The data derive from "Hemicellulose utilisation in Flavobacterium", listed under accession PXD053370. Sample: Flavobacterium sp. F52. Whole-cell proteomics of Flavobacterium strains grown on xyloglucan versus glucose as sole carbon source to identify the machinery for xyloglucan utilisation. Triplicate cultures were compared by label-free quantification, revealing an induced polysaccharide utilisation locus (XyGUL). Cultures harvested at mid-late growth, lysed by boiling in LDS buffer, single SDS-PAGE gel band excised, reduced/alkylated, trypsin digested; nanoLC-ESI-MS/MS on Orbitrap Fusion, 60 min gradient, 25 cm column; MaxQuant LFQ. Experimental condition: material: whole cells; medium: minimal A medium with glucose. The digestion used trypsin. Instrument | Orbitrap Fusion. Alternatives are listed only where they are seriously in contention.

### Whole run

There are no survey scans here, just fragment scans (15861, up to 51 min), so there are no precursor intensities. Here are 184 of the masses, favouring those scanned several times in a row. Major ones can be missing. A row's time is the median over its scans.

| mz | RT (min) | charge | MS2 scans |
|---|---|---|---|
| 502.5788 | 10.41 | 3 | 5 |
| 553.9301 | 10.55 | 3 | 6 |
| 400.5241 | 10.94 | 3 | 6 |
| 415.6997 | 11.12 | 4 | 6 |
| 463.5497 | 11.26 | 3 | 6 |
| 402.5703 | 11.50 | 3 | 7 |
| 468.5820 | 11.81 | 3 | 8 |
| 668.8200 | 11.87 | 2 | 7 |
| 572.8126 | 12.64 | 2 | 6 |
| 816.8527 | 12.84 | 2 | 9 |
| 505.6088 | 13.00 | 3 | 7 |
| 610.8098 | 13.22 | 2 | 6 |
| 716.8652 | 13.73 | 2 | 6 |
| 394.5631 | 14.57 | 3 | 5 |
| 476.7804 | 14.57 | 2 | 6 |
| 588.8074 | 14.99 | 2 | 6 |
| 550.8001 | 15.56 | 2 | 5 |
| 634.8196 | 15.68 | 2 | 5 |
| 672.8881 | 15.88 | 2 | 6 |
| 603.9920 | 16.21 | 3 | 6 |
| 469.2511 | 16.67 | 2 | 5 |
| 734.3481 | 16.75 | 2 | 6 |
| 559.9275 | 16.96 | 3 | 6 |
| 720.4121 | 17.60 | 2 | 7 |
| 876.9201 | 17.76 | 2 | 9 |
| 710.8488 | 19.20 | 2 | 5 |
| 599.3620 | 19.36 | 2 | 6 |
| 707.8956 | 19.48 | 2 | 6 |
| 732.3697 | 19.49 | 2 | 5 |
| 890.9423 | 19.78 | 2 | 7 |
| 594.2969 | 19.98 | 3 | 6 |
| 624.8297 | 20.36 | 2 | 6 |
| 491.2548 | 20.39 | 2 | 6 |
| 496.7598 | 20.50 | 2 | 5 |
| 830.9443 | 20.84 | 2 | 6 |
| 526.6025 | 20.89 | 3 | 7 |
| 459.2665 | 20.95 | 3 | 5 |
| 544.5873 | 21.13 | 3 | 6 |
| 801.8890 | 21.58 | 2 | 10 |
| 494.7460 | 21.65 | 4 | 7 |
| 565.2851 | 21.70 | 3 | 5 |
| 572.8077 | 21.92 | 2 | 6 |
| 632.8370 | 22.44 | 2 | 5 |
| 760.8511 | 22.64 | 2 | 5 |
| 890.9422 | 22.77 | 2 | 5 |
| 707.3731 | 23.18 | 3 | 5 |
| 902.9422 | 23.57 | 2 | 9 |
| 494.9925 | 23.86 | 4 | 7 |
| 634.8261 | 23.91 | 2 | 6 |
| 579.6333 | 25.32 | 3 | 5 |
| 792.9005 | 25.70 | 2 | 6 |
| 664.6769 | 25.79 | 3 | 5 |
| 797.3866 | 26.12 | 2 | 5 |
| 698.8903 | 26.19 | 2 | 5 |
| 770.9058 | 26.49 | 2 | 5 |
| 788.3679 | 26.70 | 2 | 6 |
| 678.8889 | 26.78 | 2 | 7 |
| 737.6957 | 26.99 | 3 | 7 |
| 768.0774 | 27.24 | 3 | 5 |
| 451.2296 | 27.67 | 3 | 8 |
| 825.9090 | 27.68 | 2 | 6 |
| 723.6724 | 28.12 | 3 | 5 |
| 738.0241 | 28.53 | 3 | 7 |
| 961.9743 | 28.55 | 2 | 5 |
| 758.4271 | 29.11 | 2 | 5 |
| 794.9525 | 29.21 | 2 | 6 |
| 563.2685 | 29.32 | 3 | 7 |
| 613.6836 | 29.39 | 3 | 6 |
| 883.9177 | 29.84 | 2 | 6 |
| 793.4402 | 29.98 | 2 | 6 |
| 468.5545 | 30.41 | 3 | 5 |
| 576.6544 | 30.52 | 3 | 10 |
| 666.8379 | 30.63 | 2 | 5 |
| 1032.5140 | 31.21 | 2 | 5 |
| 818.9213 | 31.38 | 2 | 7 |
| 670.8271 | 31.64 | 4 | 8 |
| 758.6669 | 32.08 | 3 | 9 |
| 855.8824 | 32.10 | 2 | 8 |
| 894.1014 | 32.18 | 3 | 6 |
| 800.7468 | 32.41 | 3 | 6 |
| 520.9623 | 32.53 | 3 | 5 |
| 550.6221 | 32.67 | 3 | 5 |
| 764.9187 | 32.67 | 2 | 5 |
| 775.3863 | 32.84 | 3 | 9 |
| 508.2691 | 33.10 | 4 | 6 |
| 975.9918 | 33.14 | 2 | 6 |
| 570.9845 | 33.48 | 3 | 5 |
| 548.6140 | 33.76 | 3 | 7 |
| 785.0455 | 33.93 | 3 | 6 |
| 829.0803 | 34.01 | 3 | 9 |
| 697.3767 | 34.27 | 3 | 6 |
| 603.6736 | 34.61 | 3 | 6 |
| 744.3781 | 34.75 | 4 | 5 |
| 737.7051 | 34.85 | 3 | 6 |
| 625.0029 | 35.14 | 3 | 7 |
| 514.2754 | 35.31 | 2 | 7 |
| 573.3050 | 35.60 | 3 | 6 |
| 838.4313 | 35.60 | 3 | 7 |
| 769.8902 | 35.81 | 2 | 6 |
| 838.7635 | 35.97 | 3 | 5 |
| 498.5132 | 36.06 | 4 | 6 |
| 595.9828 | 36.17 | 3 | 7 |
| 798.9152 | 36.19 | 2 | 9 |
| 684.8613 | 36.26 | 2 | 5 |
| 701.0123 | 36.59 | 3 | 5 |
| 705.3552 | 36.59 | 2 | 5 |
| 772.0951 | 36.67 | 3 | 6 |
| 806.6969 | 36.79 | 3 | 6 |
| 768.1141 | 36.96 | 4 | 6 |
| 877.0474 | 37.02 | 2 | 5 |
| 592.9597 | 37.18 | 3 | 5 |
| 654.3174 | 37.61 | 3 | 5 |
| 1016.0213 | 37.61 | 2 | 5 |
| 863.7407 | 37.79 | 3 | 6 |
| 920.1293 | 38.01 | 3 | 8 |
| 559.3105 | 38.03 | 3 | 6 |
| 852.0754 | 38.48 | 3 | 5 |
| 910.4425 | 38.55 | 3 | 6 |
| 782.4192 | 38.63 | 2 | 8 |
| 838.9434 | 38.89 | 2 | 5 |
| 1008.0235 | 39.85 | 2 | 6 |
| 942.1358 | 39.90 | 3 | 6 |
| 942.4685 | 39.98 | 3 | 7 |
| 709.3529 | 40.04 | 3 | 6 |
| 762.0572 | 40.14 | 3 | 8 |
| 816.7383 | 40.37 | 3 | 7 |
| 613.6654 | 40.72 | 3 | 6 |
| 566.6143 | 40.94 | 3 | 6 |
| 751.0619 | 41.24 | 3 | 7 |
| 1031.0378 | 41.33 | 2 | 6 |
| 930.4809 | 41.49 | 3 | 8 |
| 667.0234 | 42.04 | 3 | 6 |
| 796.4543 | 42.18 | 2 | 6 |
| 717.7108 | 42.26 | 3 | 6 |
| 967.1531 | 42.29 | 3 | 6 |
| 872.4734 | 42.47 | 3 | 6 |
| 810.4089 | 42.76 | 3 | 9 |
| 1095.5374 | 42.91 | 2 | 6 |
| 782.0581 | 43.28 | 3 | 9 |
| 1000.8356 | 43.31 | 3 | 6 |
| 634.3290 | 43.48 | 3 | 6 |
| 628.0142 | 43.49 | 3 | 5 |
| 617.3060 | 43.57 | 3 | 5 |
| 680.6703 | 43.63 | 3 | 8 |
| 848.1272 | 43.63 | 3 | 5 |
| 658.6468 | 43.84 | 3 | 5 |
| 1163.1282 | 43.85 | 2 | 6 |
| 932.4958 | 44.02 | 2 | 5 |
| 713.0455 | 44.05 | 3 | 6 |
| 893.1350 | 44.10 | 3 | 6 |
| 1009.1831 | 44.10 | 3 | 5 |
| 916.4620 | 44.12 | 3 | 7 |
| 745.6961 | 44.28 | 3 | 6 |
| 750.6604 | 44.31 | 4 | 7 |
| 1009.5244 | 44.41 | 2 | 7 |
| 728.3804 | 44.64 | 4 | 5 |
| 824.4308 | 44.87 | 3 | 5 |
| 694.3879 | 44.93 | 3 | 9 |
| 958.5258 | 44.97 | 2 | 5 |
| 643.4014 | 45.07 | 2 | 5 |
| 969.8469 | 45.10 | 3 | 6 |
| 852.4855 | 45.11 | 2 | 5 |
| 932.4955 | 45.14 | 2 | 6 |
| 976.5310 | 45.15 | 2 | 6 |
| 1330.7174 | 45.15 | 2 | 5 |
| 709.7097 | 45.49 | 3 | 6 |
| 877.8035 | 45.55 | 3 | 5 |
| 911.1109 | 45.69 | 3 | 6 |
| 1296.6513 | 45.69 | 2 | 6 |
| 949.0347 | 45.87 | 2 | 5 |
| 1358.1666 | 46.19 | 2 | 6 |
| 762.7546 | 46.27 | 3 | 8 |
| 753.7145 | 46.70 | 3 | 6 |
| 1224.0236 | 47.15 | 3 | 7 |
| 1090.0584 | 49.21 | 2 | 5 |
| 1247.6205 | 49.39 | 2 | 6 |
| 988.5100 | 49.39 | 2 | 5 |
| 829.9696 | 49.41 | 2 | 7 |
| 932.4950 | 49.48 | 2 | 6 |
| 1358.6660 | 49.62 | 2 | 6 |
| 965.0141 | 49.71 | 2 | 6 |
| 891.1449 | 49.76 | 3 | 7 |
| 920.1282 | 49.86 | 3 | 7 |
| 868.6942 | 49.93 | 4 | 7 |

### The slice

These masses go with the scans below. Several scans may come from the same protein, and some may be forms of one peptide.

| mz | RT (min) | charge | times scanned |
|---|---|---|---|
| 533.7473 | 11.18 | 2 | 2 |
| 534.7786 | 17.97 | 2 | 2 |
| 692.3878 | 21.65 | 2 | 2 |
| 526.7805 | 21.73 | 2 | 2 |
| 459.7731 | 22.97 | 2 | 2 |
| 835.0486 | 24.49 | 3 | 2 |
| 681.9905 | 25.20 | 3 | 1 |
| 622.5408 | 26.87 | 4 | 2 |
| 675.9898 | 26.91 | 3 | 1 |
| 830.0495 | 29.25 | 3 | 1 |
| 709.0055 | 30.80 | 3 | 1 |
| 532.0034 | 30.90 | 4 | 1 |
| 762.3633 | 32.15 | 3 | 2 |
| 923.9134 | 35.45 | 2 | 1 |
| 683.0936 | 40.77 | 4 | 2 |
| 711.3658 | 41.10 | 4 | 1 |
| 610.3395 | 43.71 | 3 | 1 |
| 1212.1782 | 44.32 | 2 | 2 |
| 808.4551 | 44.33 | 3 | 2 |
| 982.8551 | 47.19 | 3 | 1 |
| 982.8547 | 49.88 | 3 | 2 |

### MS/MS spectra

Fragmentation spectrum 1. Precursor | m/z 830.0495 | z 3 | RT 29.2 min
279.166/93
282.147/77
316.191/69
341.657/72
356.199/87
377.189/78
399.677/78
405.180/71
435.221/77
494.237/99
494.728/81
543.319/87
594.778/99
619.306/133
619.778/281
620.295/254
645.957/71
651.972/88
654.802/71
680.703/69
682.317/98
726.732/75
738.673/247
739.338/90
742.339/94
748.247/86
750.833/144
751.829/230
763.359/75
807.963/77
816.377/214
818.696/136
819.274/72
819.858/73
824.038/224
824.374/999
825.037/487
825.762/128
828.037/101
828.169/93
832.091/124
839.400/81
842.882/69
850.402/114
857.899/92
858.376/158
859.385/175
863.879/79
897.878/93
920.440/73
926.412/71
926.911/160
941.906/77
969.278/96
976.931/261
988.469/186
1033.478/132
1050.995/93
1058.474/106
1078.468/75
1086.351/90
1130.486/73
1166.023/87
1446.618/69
Leading candidate: TSSFLTHDVFN(+0.98)NHHSESQLMR
Confidence in the match: outside chance
Also possible: TSSFLTHDVFNN(+0.98)HHSESQLMR (outside chance)
Protein: Glycine dehydrogenase (decarboxylating) (gcvP, A0A444VWM7, Flavobacterium anhuiense), if the peptide is right
Fragment ions for the first candidate: {"b4-H2O": 405.180, "int. SSFL": 435.221, "y8^2": 494.237, "b6-H2O": 619.306, "y10^2": 619.778, "b13-H2O^2": 742.339, "y12^2": 750.833, "b14^2": 819.858, "p-H2O^3": 824.038, "p-NH3^3": 824.374, "y7": 850.402, "y15^2": 926.412, "y16^2": 976.931, "b9": 988.469, "y17^2": 1033.478}

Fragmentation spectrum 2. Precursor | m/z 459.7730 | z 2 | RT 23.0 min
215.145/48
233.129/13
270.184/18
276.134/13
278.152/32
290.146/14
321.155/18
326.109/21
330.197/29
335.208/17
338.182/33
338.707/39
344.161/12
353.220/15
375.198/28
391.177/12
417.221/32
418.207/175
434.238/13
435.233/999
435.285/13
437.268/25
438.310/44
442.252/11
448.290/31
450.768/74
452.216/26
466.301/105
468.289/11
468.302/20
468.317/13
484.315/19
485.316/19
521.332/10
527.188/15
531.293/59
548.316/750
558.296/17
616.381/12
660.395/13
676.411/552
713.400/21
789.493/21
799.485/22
Leading candidate: ELKLPYR
Confidence in the match: secure
Protein: Serine--tRNA ligase (NU08_2980, A0A444VWW8, Flavobacterium anhuiense)
Fragment ions: {"y2-NH3": 321.155, "y5-NH3^2": 330.197, "y2": 338.182, "y5^2": 338.707, "b3-H2O": 353.220, "y3-H2O": 417.221, "y3-NH3": 418.207, "y3": 435.233, "p-H2O^2": 450.768, "b4-H2O": 466.301, "b4": 484.315, "y4-NH3": 531.293, "y4": 548.316, "y5": 676.411, "y6": 789.493}

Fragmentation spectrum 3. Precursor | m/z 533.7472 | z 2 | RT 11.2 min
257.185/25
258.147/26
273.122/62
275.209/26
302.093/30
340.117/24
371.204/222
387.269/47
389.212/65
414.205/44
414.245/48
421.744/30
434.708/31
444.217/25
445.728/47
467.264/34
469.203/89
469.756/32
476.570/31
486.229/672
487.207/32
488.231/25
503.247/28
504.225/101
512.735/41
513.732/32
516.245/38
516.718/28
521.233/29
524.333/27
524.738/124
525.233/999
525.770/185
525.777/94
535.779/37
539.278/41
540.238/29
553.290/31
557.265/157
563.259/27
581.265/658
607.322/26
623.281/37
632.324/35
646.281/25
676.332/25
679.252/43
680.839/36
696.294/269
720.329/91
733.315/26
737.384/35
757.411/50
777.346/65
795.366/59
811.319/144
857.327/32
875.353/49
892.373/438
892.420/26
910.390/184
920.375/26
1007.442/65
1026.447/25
Leading candidate: RVDDAYGDR
Confidence in the match: secure
Protein: Glycine dehydrogenase (decarboxylating) (gcvP, A0A444VWM7, Flavobacterium anhuiense)
Fragment ions: {"y2-NH3": 273.122, "b3": 371.204, "b4-NH3": 469.203, "b4": 486.229, "p-H2O^2": 524.738, "p-NH3^2": 525.233, "b5-NH3": 540.238, "b5": 557.265, "y5-H2O": 563.259, "y5": 581.265, "y6": 696.294, "b6": 720.329, "b7": 777.346, "y7": 811.319, "b8-NH3": 875.353, "b8": 892.373, "y8": 910.390}

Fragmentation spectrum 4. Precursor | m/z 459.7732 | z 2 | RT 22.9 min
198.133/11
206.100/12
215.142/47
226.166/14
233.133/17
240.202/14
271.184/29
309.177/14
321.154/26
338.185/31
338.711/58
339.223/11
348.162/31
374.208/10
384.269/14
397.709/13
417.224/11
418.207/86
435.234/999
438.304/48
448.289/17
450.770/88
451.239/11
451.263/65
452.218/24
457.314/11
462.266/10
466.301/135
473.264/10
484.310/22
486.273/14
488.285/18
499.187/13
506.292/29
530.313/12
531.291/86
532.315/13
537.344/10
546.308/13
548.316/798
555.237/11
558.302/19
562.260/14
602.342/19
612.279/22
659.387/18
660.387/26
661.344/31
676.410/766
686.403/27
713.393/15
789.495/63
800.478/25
Same precursor as scan 2 and at about the same time. Recurring here: scan 2's b4, y2, y3, y4, y5, y5^2 and y6.
Leading candidate: ELKLPYR
Confidence in the match: secure
Protein: Serine--tRNA ligase (NU08_2980, A0A444VWW8, Flavobacterium anhuiense)
Fragment ions: {"y2-NH3": 321.154, "y2": 338.185, "y5^2": 338.711, "int. LPY": 374.208, "y3-H2O": 417.224, "y3-NH3": 418.207, "y3": 435.234, "p-H2O^2": 450.770, "p-NH3^2": 451.263, "b4-H2O": 466.301, "b4": 484.310, "y4-NH3": 531.291, "y4": 548.316, "y5-NH3": 659.387, "y5": 676.410, "y6": 789.495}

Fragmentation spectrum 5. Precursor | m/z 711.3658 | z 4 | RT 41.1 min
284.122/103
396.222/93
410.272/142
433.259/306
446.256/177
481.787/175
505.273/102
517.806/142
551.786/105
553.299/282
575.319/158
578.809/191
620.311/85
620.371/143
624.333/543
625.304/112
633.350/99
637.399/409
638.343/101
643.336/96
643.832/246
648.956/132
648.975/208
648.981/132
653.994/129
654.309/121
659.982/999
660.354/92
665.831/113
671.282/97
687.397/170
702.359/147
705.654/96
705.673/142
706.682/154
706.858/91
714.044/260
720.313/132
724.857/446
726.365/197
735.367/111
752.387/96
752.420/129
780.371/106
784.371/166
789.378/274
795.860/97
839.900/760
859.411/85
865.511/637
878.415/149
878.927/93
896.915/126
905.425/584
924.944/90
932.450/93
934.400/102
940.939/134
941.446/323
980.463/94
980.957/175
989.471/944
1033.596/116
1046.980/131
Leading candidate: LKAPLNLDPAMTEYEFANHIQELGK
Confidence in the match: secure
Protein: Glycine dehydrogenase (decarboxylating) (gcvP, A0A444VWM7, Flavobacterium anhuiense)
Fragment ions: {"int. DPA": 284.122, "int. APLN": 396.222, "b4": 410.272, "b8^2": 433.259, "y4": 446.256, "b9^2": 481.787, "y9^2": 505.273, "int. PLNLD": 553.299, "y10^2": 578.809, "b6-NH3": 620.371, "b12-H2O^2": 624.333, "b12^2": 633.350, "b6": 637.399, "y11^2": 643.336, "y17^3": 659.982, "y6": 687.397, "p-H2O^4": 706.858, "y12^2": 724.857, "y13-H2O^2": 780.371, "y13^2": 789.378, "y14^2": 839.900, "b8": 865.511, "y15-NH3^2": 896.915, "y15^2": 905.425, "y16^2": 940.939, "y17-H2O^2": 980.463, "y17-NH3^2": 980.957, "y17^2": 989.471, "b10": 1033.596, "y18^2": 1046.980}

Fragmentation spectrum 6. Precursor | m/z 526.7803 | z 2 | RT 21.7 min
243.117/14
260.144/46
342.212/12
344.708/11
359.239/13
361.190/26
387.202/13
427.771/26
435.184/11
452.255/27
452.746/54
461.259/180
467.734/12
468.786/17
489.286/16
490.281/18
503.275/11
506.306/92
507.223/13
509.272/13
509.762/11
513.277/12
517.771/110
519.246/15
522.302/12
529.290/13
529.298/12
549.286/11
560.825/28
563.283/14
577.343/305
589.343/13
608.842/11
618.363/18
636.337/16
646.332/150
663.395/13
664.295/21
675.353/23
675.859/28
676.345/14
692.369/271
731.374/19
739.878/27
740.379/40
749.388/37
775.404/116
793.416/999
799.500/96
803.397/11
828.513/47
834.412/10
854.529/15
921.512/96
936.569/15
Leading candidate: MKTDAFALR
Confidence in the match: secure
Protein: Glycine dehydrogenase (decarboxylating) (gcvP, A0A444VWM7, Flavobacterium anhuiense)
Fragment ions: {"b2-NH3": 243.117, "b2": 260.144, "y3-NH3": 342.212, "y3": 359.239, "b3": 361.190, "int. TDAF": 435.184, "y8-H2O^2": 452.255, "y8-NH3^2": 452.746, "y8^2": 461.259, "y4": 506.306, "p-H2O^2": 517.771, "y5": 577.343, "y6": 692.369, "y7-H2O": 775.404, "y7": 793.416, "y8": 921.512}

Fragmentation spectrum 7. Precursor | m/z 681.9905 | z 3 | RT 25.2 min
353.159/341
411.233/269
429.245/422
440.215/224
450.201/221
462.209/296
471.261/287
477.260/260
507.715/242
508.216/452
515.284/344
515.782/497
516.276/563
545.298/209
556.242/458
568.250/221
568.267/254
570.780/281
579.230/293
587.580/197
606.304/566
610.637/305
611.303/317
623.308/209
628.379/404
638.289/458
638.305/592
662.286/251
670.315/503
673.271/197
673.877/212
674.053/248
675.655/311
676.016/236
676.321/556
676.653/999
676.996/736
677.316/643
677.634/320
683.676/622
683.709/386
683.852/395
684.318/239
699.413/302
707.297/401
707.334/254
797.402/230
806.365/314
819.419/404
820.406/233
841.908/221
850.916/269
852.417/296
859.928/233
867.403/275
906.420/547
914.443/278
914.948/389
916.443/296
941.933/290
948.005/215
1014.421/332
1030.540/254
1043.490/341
Leading candidate: ASGHVDAFNDPLIDN(+0.98)KDSK
Confidence in the match: favoured
Protein: Glycine--tRNA ligase (glyQS, A0A444W125, Flavobacterium anhuiense), if the peptide is right
Fragment ions: {"b4": 353.159, "int. NDPL": 440.215, "b9^2": 450.201, "y4": 477.260, "b10^2": 507.715, "y9^2": 515.782, "b11^2": 556.242, "b7": 638.289, "p-NH3^3": 676.321, "p-NH3^3 M+1": 676.653, "y6": 707.334, "y7": 820.406, "y16-NH3^2": 906.420, "y16^2": 914.948, "b10": 1014.421, "y9": 1030.540}

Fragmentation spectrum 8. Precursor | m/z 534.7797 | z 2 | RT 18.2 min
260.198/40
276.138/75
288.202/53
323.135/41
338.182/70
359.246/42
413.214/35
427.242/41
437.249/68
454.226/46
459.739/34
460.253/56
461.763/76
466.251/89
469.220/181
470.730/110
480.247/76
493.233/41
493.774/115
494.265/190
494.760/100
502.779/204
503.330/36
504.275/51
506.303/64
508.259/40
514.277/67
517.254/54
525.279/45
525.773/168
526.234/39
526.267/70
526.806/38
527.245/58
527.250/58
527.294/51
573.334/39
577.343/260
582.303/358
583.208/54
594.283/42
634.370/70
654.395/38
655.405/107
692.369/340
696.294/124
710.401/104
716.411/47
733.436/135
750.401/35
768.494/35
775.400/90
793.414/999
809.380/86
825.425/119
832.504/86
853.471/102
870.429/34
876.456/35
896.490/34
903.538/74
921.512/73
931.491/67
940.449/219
Compared with scan 6, this peptide measures about 16.00 Da heavier. The peaks in common include scan 6's y4, y5, y6, y7 and y8. Shifted by that mass: that scan's b2 to 276.138.
Leading candidate: M(+15.99)KTDAFALR
Confidence in the match: secure
Protein: Glycine dehydrogenase (decarboxylating) (gcvP, A0A444VWM7, Flavobacterium anhuiense)
Fragment ions: {"b2": 276.138, "y2": 288.202, "p-CH4SO^2": 502.779, "y4": 506.303, "p-H2O^2": 525.773, "p-NH3^2": 526.267, "y5": 577.343, "y6": 692.369, "y7-H2O": 775.400, "y7": 793.414, "y8": 921.512}

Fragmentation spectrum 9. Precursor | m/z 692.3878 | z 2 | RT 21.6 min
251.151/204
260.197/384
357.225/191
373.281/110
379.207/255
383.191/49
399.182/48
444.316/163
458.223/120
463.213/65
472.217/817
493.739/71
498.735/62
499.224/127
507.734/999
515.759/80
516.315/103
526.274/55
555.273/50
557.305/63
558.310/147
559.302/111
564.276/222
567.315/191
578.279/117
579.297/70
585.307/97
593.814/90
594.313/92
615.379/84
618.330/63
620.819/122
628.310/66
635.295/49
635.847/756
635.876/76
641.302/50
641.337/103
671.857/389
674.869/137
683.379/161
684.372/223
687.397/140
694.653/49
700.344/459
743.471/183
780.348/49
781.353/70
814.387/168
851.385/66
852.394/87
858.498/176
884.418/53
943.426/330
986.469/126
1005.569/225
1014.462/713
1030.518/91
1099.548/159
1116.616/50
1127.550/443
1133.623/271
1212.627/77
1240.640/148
Leading candidate: LHQFDKVEIVR
Confidence in the match: secure
Protein: Serine--tRNA ligase (NU08_2980, A0A444VWW8, Flavobacterium anhuiense)
Fragment ions: {"b2": 251.151, "b3": 379.207, "y4": 516.315, "b4": 526.274, "y9-H2O^2": 558.310, "y9^2": 567.315, "y5": 615.379, "y10^2": 635.847, "b5": 641.302, "p-H2O^2": 683.379, "y6": 743.471, "y7": 858.498, "y8": 1005.569, "y9-NH3": 1116.616, "y9": 1133.623}

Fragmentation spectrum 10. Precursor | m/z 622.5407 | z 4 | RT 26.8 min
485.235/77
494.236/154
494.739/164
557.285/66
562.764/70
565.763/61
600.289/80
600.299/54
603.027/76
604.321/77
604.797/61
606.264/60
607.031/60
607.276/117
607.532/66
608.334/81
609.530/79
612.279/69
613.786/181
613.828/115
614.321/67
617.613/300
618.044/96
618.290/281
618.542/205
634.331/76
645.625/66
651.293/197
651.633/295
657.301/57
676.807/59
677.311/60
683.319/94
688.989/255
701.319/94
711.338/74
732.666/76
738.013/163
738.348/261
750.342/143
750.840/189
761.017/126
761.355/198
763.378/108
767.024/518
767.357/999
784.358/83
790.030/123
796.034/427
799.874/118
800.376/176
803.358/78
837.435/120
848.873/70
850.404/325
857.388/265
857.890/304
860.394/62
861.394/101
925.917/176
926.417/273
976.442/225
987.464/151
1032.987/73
Leading candidate: TSSFLTHDVFNNHHSESQLMR
Confidence in the match: secure
Protein: Glycine dehydrogenase (decarboxylating) (gcvP, A0A444VWM7, Flavobacterium anhuiense)
Fragment ions: {"y8-H2O^2": 485.235, "y8^2": 494.236, "b9^2": 494.739, "y9^2": 562.764, "y15^3": 617.613, "y5": 634.331, "y16^3": 651.293, "y16^3 M+1": 651.633, "y11^2": 676.807, "y11^2 M+1": 677.311, "y17^3": 688.989, "y18^3": 738.013, "y18^3 M+1": 738.348, "y12^2": 750.342, "b13^2": 750.840, "y6": 763.378, "y19^3": 767.024, "y19^3 M+1": 767.357, "y20^3": 796.034, "y13^2": 799.874, "y13^2 M+1": 800.376, "y14-NH3^2": 848.873, "y7": 850.404, "y14^2": 857.388, "y14^2 M+1": 857.890, "y15^2": 925.917, "y15^2 M+1": 926.417, "y16^2": 976.442, "y8": 987.464, "y17^2": 1032.987}

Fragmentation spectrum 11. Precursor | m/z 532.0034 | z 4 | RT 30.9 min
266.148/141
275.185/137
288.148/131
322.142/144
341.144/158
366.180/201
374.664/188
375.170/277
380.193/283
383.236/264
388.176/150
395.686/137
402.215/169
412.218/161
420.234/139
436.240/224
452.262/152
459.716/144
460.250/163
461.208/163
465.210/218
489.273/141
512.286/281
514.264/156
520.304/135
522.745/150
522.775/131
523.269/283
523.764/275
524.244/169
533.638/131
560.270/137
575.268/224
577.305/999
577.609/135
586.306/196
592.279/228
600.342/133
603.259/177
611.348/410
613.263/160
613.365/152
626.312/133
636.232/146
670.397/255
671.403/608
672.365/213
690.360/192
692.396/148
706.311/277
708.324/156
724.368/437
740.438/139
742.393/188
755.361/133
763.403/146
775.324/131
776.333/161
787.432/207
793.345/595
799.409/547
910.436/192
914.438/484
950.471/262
Leading candidate: IEHPDNSYAALDGMVEHVK
Confidence in the match: secure
Protein: Serine--tRNA ligase (NU08_2980, A0A444VWW8, Flavobacterium anhuiense)
Fragment ions: {"int. SYA": 322.142, "b3": 380.193, "y3": 383.236, "b7-H2O^2": 388.176, "y4": 512.286, "y9^2": 514.264, "b5": 592.279, "y5": 611.348, "b6": 706.311, "y6-H2O": 724.368, "y6": 742.393, "b7-H2O": 775.324, "b7-NH3": 776.333, "b7": 793.345, "y7": 799.409, "y8": 914.438}

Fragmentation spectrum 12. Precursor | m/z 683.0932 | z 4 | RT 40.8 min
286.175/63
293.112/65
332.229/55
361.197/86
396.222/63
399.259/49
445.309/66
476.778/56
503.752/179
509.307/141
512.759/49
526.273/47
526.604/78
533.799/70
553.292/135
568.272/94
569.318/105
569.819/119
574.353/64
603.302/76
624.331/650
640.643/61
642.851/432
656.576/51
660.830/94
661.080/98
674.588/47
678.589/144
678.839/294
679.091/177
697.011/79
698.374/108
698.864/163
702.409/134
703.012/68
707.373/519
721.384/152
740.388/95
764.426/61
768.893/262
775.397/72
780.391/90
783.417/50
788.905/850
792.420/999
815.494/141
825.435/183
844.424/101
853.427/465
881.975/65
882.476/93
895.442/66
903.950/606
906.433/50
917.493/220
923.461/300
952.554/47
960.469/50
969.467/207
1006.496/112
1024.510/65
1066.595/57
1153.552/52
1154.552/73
Leading candidate: APLNLDPAMTEYEFANHIQELGKK
Confidence in the match: probable
Also possible: PALNLDPAMTEYEFANHIQELGKK (outside chance)
Protein: Glycine dehydrogenase (decarboxylating) (gcvP, A0A444VWM7, Flavobacterium anhuiense)
Fragment ions for the first candidate: {"int. EY": 293.112, "y3": 332.229, "b4": 396.222, "y4": 445.309, "y8^2": 476.778, "b5": 509.307, "y13^3": 526.273, "y13^3 M+1": 526.604, "y9^2": 533.799, "int. PLNLD": 553.292, "y10^2": 569.318, "y10^2 M+1": 569.819, "y5": 574.353, "b6": 624.331, "y11^2": 642.851, "p-H2O^4": 678.589, "p-NH3^4": 678.839, "p-NH3^4 M+1": 679.091, "y12-H2O^2": 698.374, "y12-NH3^2": 698.864, "y6": 702.409, "y12^2": 707.373, "b7": 721.384, "a8": 764.426, "b8-NH3": 775.397, "y13-NH3^2": 780.391, "y13^2": 788.905, "b8": 792.420, "y7": 815.494, "y14-H2O^2": 844.424, "y14^2": 853.427, "y15-NH3^2": 895.442, "y15^2": 903.950, "b9-NH3": 906.433, "b9": 923.461, "y8": 952.554, "y16-H2O^2": 960.469, "y16^2": 969.467, "b10-H2O": 1006.496, "b10": 1024.510, "y9": 1066.595, "b11": 1153.552, "b11 M+1": 1154.552}

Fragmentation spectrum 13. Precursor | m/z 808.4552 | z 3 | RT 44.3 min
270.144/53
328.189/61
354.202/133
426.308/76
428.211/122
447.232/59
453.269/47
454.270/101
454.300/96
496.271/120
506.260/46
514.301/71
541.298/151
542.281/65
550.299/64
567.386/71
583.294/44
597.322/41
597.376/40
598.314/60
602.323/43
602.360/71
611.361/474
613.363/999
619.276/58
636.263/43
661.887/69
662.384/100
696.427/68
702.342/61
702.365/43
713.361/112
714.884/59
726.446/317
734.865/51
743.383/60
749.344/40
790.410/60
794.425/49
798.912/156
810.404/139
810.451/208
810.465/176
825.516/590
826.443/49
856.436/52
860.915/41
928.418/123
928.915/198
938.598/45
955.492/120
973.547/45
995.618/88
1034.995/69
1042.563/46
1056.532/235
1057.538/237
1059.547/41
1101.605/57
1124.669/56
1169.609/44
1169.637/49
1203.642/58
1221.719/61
Leading candidate: VLAGILENYQTPEGIVIPEVLR
Confidence in the match: uncertain
Also possible: VLAGIIENYQTPEGIVIPEVLR (uncertain)
Protein: Serine--tRNA ligase (NU08_2980, A0A444VWW8, Flavobacterium anhuiense)
Fragment ions for the first candidate: {"a5": 426.308, "b5": 454.300, "int. PEGIV": 496.271, "b6": 567.386, "y11-H2O^2": 602.360, "y11^2": 611.361, "y5": 613.363, "y12^2": 661.887, "y12^2 M+1": 662.384, "b7": 696.427, "y6": 726.446, "b8": 810.465, "y7": 825.516, "y8": 938.598, "b9": 973.547, "y9": 995.618, "b10": 1101.605, "y10": 1124.669, "y11": 1221.719}
Probably mixed in: STVGTITEIYDFLR (2+, m/z 807.92): y4 550.299, y5 713.361, y6 826.443, y8 1056.532, y9 1169.609

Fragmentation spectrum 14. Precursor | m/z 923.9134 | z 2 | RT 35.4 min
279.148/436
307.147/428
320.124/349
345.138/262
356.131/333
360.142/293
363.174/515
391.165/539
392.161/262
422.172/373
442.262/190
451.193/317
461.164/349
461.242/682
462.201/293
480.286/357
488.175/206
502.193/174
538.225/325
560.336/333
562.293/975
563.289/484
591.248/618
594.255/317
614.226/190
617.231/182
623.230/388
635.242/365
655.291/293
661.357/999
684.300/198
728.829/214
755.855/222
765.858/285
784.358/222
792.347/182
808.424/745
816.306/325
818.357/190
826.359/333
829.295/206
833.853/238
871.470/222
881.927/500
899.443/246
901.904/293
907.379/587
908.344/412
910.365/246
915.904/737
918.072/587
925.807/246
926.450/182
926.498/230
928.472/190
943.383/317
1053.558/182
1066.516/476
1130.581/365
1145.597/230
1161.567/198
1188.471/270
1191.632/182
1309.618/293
Leading candidate: FGDAFNEQ(+0.98)EFVTTNAR
Confidence in the match: secure
Protein: Glycine--tRNA ligase (glyQS, A0A444W125, Flavobacterium anhuiense)
Fragment ions: {"b3": 320.124, "b4": 391.165, "y4": 461.242, "b5": 538.225, "y5": 562.293, "b6-NH3": 635.242, "y6": 661.357, "y12^2": 728.829, "y13-NH3^2": 755.855, "y7": 808.424, "b8": 910.365, "y9": 1066.516, "y11": 1309.618}

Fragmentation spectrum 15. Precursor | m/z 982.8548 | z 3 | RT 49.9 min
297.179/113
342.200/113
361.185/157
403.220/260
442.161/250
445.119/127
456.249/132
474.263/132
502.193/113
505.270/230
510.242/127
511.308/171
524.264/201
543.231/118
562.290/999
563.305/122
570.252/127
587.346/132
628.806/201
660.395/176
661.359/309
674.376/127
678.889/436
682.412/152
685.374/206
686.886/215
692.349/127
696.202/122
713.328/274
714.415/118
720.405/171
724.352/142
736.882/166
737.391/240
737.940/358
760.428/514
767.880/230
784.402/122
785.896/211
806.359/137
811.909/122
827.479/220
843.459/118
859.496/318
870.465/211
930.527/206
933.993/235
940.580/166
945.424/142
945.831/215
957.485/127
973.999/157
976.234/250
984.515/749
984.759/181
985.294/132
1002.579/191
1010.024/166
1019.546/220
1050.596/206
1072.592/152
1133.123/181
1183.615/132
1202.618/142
Leading candidate: VAFAADILSLATLTSPGEMGAAVVVGTTQR
Confidence in the match: probable
Protein: Glycine dehydrogenase (decarboxylating) (gcvP, A0A444VWM7, Flavobacterium anhuiense)
Fragment ions: {"int. DIL": 342.200, "int. AFAA": 361.185, "y4": 505.270, "y5": 562.290, "y6": 661.359, "y15^2": 736.882, "y7": 760.428, "y8": 859.496, "b9-H2O": 870.465, "y9": 930.527, "b11": 1072.592}

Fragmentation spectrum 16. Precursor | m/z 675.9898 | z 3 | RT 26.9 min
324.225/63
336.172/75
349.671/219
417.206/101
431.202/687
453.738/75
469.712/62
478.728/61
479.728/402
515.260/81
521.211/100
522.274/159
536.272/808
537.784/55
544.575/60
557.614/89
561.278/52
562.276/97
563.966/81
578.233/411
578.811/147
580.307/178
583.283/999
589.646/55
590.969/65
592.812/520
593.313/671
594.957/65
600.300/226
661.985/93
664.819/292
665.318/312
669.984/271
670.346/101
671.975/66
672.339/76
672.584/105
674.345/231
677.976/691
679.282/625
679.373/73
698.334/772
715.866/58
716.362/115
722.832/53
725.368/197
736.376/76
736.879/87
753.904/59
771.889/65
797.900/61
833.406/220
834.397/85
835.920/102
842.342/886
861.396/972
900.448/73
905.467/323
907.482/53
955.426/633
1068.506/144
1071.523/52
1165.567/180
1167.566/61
Leading candidate: ARFEGHYPILYTGEC(+57.02)GR
Confidence in the match: secure
Protein: a variant or close relative of Glycine dehydrogenase (decarboxylating) (gcvP, A0A444VWM7, Flavobacterium anhuiense)
Fragment ions: {"int. PIL": 324.225, "b6^2": 349.671, "b7^2": 431.202, "b8^2": 479.728, "y4": 521.211, "b9^2": 536.272, "b5": 561.278, "y5": 578.233, "y10^2": 583.283, "b10^2": 592.812, "b10^2 M+1": 593.313, "y11^2": 664.819, "y11^2 M+1": 665.318, "p-H2O^3": 669.984, "b11^2": 674.345, "y6": 679.282, "b6": 698.334, "b12-H2O^2": 715.866, "a7": 833.406, "y7": 842.342, "b7": 861.396, "y8": 955.426, "y9": 1068.506, "b9": 1071.523, "y10": 1165.567}

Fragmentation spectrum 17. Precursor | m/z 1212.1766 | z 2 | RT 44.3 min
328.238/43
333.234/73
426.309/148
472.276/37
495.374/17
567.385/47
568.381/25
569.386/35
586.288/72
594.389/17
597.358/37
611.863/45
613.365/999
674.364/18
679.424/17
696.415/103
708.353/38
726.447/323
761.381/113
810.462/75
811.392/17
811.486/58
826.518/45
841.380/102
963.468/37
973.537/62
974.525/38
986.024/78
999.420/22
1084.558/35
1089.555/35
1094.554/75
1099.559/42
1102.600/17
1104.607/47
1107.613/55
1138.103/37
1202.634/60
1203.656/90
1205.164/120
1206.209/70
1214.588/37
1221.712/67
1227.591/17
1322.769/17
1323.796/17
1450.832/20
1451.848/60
Leading candidate: VLAGILENYQTPEGIVIPEVLR
Confidence in the match: uncertain
Also possible: VLAGIIENYQTPEGIVIPEVLR (uncertain)
Protein: Serine--tRNA ligase (NU08_2980, A0A444VWW8, Flavobacterium anhuiense)
Fragment ions for the first candidate: {"b6": 567.385, "y5": 613.365, "y6": 726.447, "b8": 810.462, "b9": 973.537, "b10-NH3": 1084.558, "b11": 1202.634, "p-NH3^2": 1203.656, "y11": 1221.712, "y12": 1322.769, "y13": 1450.832}

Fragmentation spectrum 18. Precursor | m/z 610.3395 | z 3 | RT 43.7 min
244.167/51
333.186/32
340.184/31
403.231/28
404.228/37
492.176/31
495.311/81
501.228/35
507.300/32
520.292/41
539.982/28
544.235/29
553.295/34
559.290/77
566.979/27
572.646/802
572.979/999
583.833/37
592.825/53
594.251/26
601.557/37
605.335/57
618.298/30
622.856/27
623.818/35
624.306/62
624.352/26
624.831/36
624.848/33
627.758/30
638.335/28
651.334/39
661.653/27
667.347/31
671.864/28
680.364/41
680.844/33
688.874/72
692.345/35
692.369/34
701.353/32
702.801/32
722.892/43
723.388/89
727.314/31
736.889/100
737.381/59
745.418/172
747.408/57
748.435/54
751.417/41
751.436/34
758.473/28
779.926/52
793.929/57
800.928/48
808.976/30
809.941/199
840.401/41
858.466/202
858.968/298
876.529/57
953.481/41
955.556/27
Leading candidate: LPELEEEIKFMLIPK
Confidence in the match: secure
Protein: Peptide chain release factor 1 (prfA, A0A444VYB4, Flavobacterium anhuiense)
Fragment ions: {"y2": 244.167, "b3": 340.184, "y8^2": 495.311, "int. IKFM": 520.292, "y14^3": 572.646, "y14^3 M+1": 572.979, "y10^2": 624.352, "y10^2 M+1": 624.848, "y11-NH3^2": 680.364, "y11^2": 688.874, "int. PELEEE": 727.314, "b12^2": 736.889, "y12^2": 745.418, "y6": 748.435, "y13-H2O^2": 800.928, "y13^2": 809.941, "b7": 840.401, "y14^2": 858.466, "y14^2 M+1": 858.968, "y7": 876.529, "b8": 953.481}

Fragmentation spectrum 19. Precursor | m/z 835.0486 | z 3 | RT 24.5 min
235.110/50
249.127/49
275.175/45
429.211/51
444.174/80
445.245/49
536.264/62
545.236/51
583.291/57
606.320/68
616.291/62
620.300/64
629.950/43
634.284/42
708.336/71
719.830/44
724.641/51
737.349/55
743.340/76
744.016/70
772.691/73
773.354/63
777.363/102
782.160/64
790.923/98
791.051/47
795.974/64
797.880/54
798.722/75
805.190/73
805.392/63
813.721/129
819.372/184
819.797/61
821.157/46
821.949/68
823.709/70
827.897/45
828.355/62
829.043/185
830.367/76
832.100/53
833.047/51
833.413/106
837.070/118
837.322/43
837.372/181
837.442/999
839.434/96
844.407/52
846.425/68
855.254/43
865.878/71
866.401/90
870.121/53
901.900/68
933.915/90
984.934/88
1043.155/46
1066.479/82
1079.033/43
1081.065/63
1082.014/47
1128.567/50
Leading candidate: TSSFLTHDVFNNHHSESQLM(+15.99)R
Confidence in the match: uncertain
Protein: Glycine dehydrogenase (decarboxylating) (gcvP, A0A444VWM7, Flavobacterium anhuiense), if the peptide is right
Fragment ions: {"b5": 536.264, "b11-H2O^2": 616.291, "p-CH4SO^3": 813.721, "b14^2": 819.372, "p-H2O^3": 829.043, "y7": 866.401, "y15^2": 933.915}

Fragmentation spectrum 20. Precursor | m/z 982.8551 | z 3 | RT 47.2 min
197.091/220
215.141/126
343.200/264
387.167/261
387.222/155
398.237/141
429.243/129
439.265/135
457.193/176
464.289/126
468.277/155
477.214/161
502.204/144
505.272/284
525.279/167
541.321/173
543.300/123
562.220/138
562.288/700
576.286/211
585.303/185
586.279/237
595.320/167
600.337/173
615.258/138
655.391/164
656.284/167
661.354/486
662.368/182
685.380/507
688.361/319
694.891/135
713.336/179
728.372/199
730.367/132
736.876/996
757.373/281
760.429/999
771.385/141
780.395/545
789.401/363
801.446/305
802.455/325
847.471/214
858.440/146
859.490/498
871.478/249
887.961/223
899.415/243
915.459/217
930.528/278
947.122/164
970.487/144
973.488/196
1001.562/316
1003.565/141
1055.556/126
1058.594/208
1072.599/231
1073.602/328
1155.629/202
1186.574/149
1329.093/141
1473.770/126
The same precursor as scan 15, but 3 min earlier. Recurring here: that scan's b11, y4, y5, y6, y7, y8, y9 and y15^2.
Leading candidate: VAFAADILSLATLTSPGEMGAAVVVGTTQR
Confidence in the match: probable
Protein: Glycine dehydrogenase (decarboxylating) (gcvP, A0A444VWM7, Flavobacterium anhuiense)
Fragment ions: {"int. ATLT": 387.222, "y4": 505.272, "y5": 562.288, "y12^2": 595.320, "y6": 661.354, "b7": 688.361, "y15-NH3^2": 728.372, "y15^2": 736.876, "y7": 760.429, "y16-H2O^2": 771.385, "y16^2": 780.395, "b8": 801.446, "y8": 859.490, "y9": 930.528, "y20^2": 973.488, "b10": 1001.562, "y11": 1058.594, "b11": 1072.599, "b12-H2O": 1155.629, "p^2": 1473.770}

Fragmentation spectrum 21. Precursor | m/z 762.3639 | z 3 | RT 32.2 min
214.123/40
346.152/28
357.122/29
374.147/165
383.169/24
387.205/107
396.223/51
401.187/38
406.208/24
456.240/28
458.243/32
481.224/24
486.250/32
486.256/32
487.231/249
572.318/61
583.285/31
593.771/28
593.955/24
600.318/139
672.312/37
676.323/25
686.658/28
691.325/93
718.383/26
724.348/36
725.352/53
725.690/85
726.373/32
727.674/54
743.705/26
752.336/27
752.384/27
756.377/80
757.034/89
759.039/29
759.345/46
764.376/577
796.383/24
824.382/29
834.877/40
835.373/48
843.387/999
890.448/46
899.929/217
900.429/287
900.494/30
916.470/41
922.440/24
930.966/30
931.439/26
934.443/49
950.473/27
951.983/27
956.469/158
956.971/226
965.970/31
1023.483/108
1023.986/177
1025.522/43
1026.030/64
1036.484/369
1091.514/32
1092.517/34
Leading candidate: NVC(+57.02)LIPSSAHGTNPASAAMAGMK
Confidence in the match: probable
Protein: Glycine dehydrogenase (decarboxylating) (gcvP, A0A444VWM7, Flavobacterium anhuiense)
Fragment ions: {"a3": 346.152, "b3-NH3": 357.122, "b3": 374.147, "int. C(+57.02)LI": 387.205, "y4": 406.208, "b4": 487.231, "a5": 572.318, "b5-NH3": 583.285, "b5": 600.318, "y14^2": 672.312, "b13^2": 676.323, "y21^3": 691.325, "y22^3": 724.348, "y18-NH3^2": 834.877, "y18-NH3^2 M+1": 835.373, "y18^2": 843.387, "y19^2": 899.929, "y19^2 M+1": 900.429, "b19-H2O^2": 931.439, "y10": 934.443, "y20^2": 956.469, "y20^2 M+1": 956.971, "y21^2": 1036.484}

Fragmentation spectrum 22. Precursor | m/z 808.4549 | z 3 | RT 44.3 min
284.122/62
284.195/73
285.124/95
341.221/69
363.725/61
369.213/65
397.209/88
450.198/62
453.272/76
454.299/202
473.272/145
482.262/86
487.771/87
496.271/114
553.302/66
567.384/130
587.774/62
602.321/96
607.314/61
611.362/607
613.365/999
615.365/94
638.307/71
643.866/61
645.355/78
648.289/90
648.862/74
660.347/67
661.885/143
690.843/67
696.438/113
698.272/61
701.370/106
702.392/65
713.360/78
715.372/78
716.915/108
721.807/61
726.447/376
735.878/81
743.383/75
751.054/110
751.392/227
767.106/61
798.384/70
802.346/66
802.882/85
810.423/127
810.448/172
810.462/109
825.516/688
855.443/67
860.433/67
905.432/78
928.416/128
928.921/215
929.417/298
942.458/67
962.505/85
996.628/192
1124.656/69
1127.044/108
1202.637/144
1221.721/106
Leading candidate: VLAGILENYQTPEGIVIPEVLR
Confidence in the match: uncertain
Also possible: VLAGIIENYQTPEGIVIPEVLR (uncertain)
Protein: Serine--tRNA ligase (NU08_2980, A0A444VWW8, Flavobacterium anhuiense)
Fragment ions for the first candidate: {"int. PEG": 284.122, "b3": 284.195, "b4": 341.221, "y6^2": 363.725, "int. PEGI": 397.209, "b5": 454.299, "b6": 567.384, "y11^2": 611.362, "y5": 613.365, "y12^2": 661.885, "y13-H2O^2": 716.915, "y6": 726.447, "b8": 810.462, "y7": 825.516, "y10": 1124.656, "b11": 1202.637, "y11": 1221.721}

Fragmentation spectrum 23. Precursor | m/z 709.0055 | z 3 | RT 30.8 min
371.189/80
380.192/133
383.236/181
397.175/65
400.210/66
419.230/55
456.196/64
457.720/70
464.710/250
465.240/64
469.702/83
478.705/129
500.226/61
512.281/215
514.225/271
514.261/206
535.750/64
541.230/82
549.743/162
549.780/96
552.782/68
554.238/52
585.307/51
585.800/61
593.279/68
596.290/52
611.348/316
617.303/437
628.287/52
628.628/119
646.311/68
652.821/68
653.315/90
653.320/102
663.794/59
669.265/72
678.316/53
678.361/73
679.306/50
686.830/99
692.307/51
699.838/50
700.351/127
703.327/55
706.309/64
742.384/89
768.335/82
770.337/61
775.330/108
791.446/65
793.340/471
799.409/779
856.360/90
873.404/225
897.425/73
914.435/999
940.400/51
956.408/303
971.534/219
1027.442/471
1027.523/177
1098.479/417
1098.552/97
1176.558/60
Same neutral mass as scan 11, at another charge and at about the same time. Shared peaks include scan 11's b7, y3, y4, y5, y6, y7, y8 and y9^2.
Leading candidate: IEHPDNSYAALDGMVEHVK
Confidence in the match: secure
Protein: Serine--tRNA ligase (NU08_2980, A0A444VWW8, Flavobacterium anhuiense)
Fragment ions: {"int. AALD": 371.189, "b3": 380.192, "y3": 383.236, "b7^2": 397.175, "y7^2": 400.210, "y8^2": 457.720, "int. VEHV": 465.240, "b8-H2O^2": 469.702, "b8^2": 478.705, "y4": 512.281, "b9^2": 514.225, "y9^2": 514.261, "b10-NH3^2": 541.230, "b10^2": 549.743, "y10^2": 549.780, "y11^2": 585.307, "y5": 611.348, "b12^2": 663.794, "a6": 678.316, "b13^2": 692.307, "p-NH3^3": 703.327, "b6": 706.309, "y6": 742.384, "b7-H2O": 775.330, "b7": 793.340, "y7": 799.409, "y16^2": 873.404, "y8": 914.435, "b17^2": 940.400, "b8": 956.408, "b9": 1027.442, "y9": 1027.523, "b10": 1098.479, "y10": 1098.552}

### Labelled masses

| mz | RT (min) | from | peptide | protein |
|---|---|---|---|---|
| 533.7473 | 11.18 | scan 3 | RVDDAYGDR | gcvP |
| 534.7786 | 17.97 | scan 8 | M(+15.99)KTDAFALR | gcvP |
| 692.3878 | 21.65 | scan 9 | LHQFDKVEIVR | Serine--tRNA ligase (A0A444VWW8) |
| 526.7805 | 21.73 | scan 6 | MKTDAFALR | gcvP |
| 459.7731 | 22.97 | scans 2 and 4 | ELKLPYR | Serine--tRNA ligase (A0A444VWW8) |
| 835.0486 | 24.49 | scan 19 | TSSFLTHDVFNNHHSESQLM(+15.99)R (uncertain) | gcvP, if the peptide is right |
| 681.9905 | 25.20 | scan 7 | ASGHVDAFNDPLIDN(+0.98)KDSK (uncertain) | glyQS, if the peptide is right |
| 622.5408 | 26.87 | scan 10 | TSSFLTHDVFNNHHSESQLMR | gcvP |
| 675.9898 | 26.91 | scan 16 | ARFEGHYPILYTGEC(+57.02)GR | a variant or close relative of gcvP |
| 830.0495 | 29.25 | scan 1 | TSSFLTHDVFN(+0.98)NHHSESQLMR (only a guess) | gcvP, if the peptide is right |
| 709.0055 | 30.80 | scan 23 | IEHPDNSYAALDGMVEHVK | Serine--tRNA ligase (A0A444VWW8) |
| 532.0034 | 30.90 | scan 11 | IEHPDNSYAALDGMVEHVK | Serine--tRNA ligase (A0A444VWW8) |
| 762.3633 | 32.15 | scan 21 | NVC(+57.02)LIPSSAHGTNPASAAMAGMK | gcvP |
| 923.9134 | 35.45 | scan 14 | FGDAFNEQ(+0.98)EFVTTNAR | glyQS |
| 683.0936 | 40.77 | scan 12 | APLNLDPAMTEYEFANHIQELGKK | gcvP |
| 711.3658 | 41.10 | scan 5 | LKAPLNLDPAMTEYEFANHIQELGK | gcvP |
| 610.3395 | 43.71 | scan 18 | LPELEEEIKFMLIPK | prfA |
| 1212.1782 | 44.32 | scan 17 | VLAGILENYQTPEGIVIPEVLR (I or L uncertain) | Serine--tRNA ligase (A0A444VWW8) |
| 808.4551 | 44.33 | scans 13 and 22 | VLAGILENYQTPEGIVIPEVLR (I or L uncertain) | Serine--tRNA ligase (A0A444VWW8) |
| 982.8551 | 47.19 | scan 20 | VAFAADILSLATLTSPGEMGAAVVVGTTQR | gcvP |
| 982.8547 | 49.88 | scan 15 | VAFAADILSLATLTSPGEMGAAVVVGTTQR | gcvP |

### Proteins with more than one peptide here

- Scans 2, 4, 9, 11, 13, 17, 22 and 23: 4 peptides of Serine--tRNA ligase (NU08_2980, A0A444VWW8, Flavobacterium anhuiense). These scans cover residues 280-309, 314-320 and 393-414 of its 423 residues.
- Scans 3, 5, 6, 8, 10, 12, 15, 16, 20 and 21: 8 peptides of Glycine dehydrogenase (decarboxylating) (gcvP, A0A444VWM7, Flavobacterium anhuiense) or of its close relatives. Scans 1 and 19 may belong here too.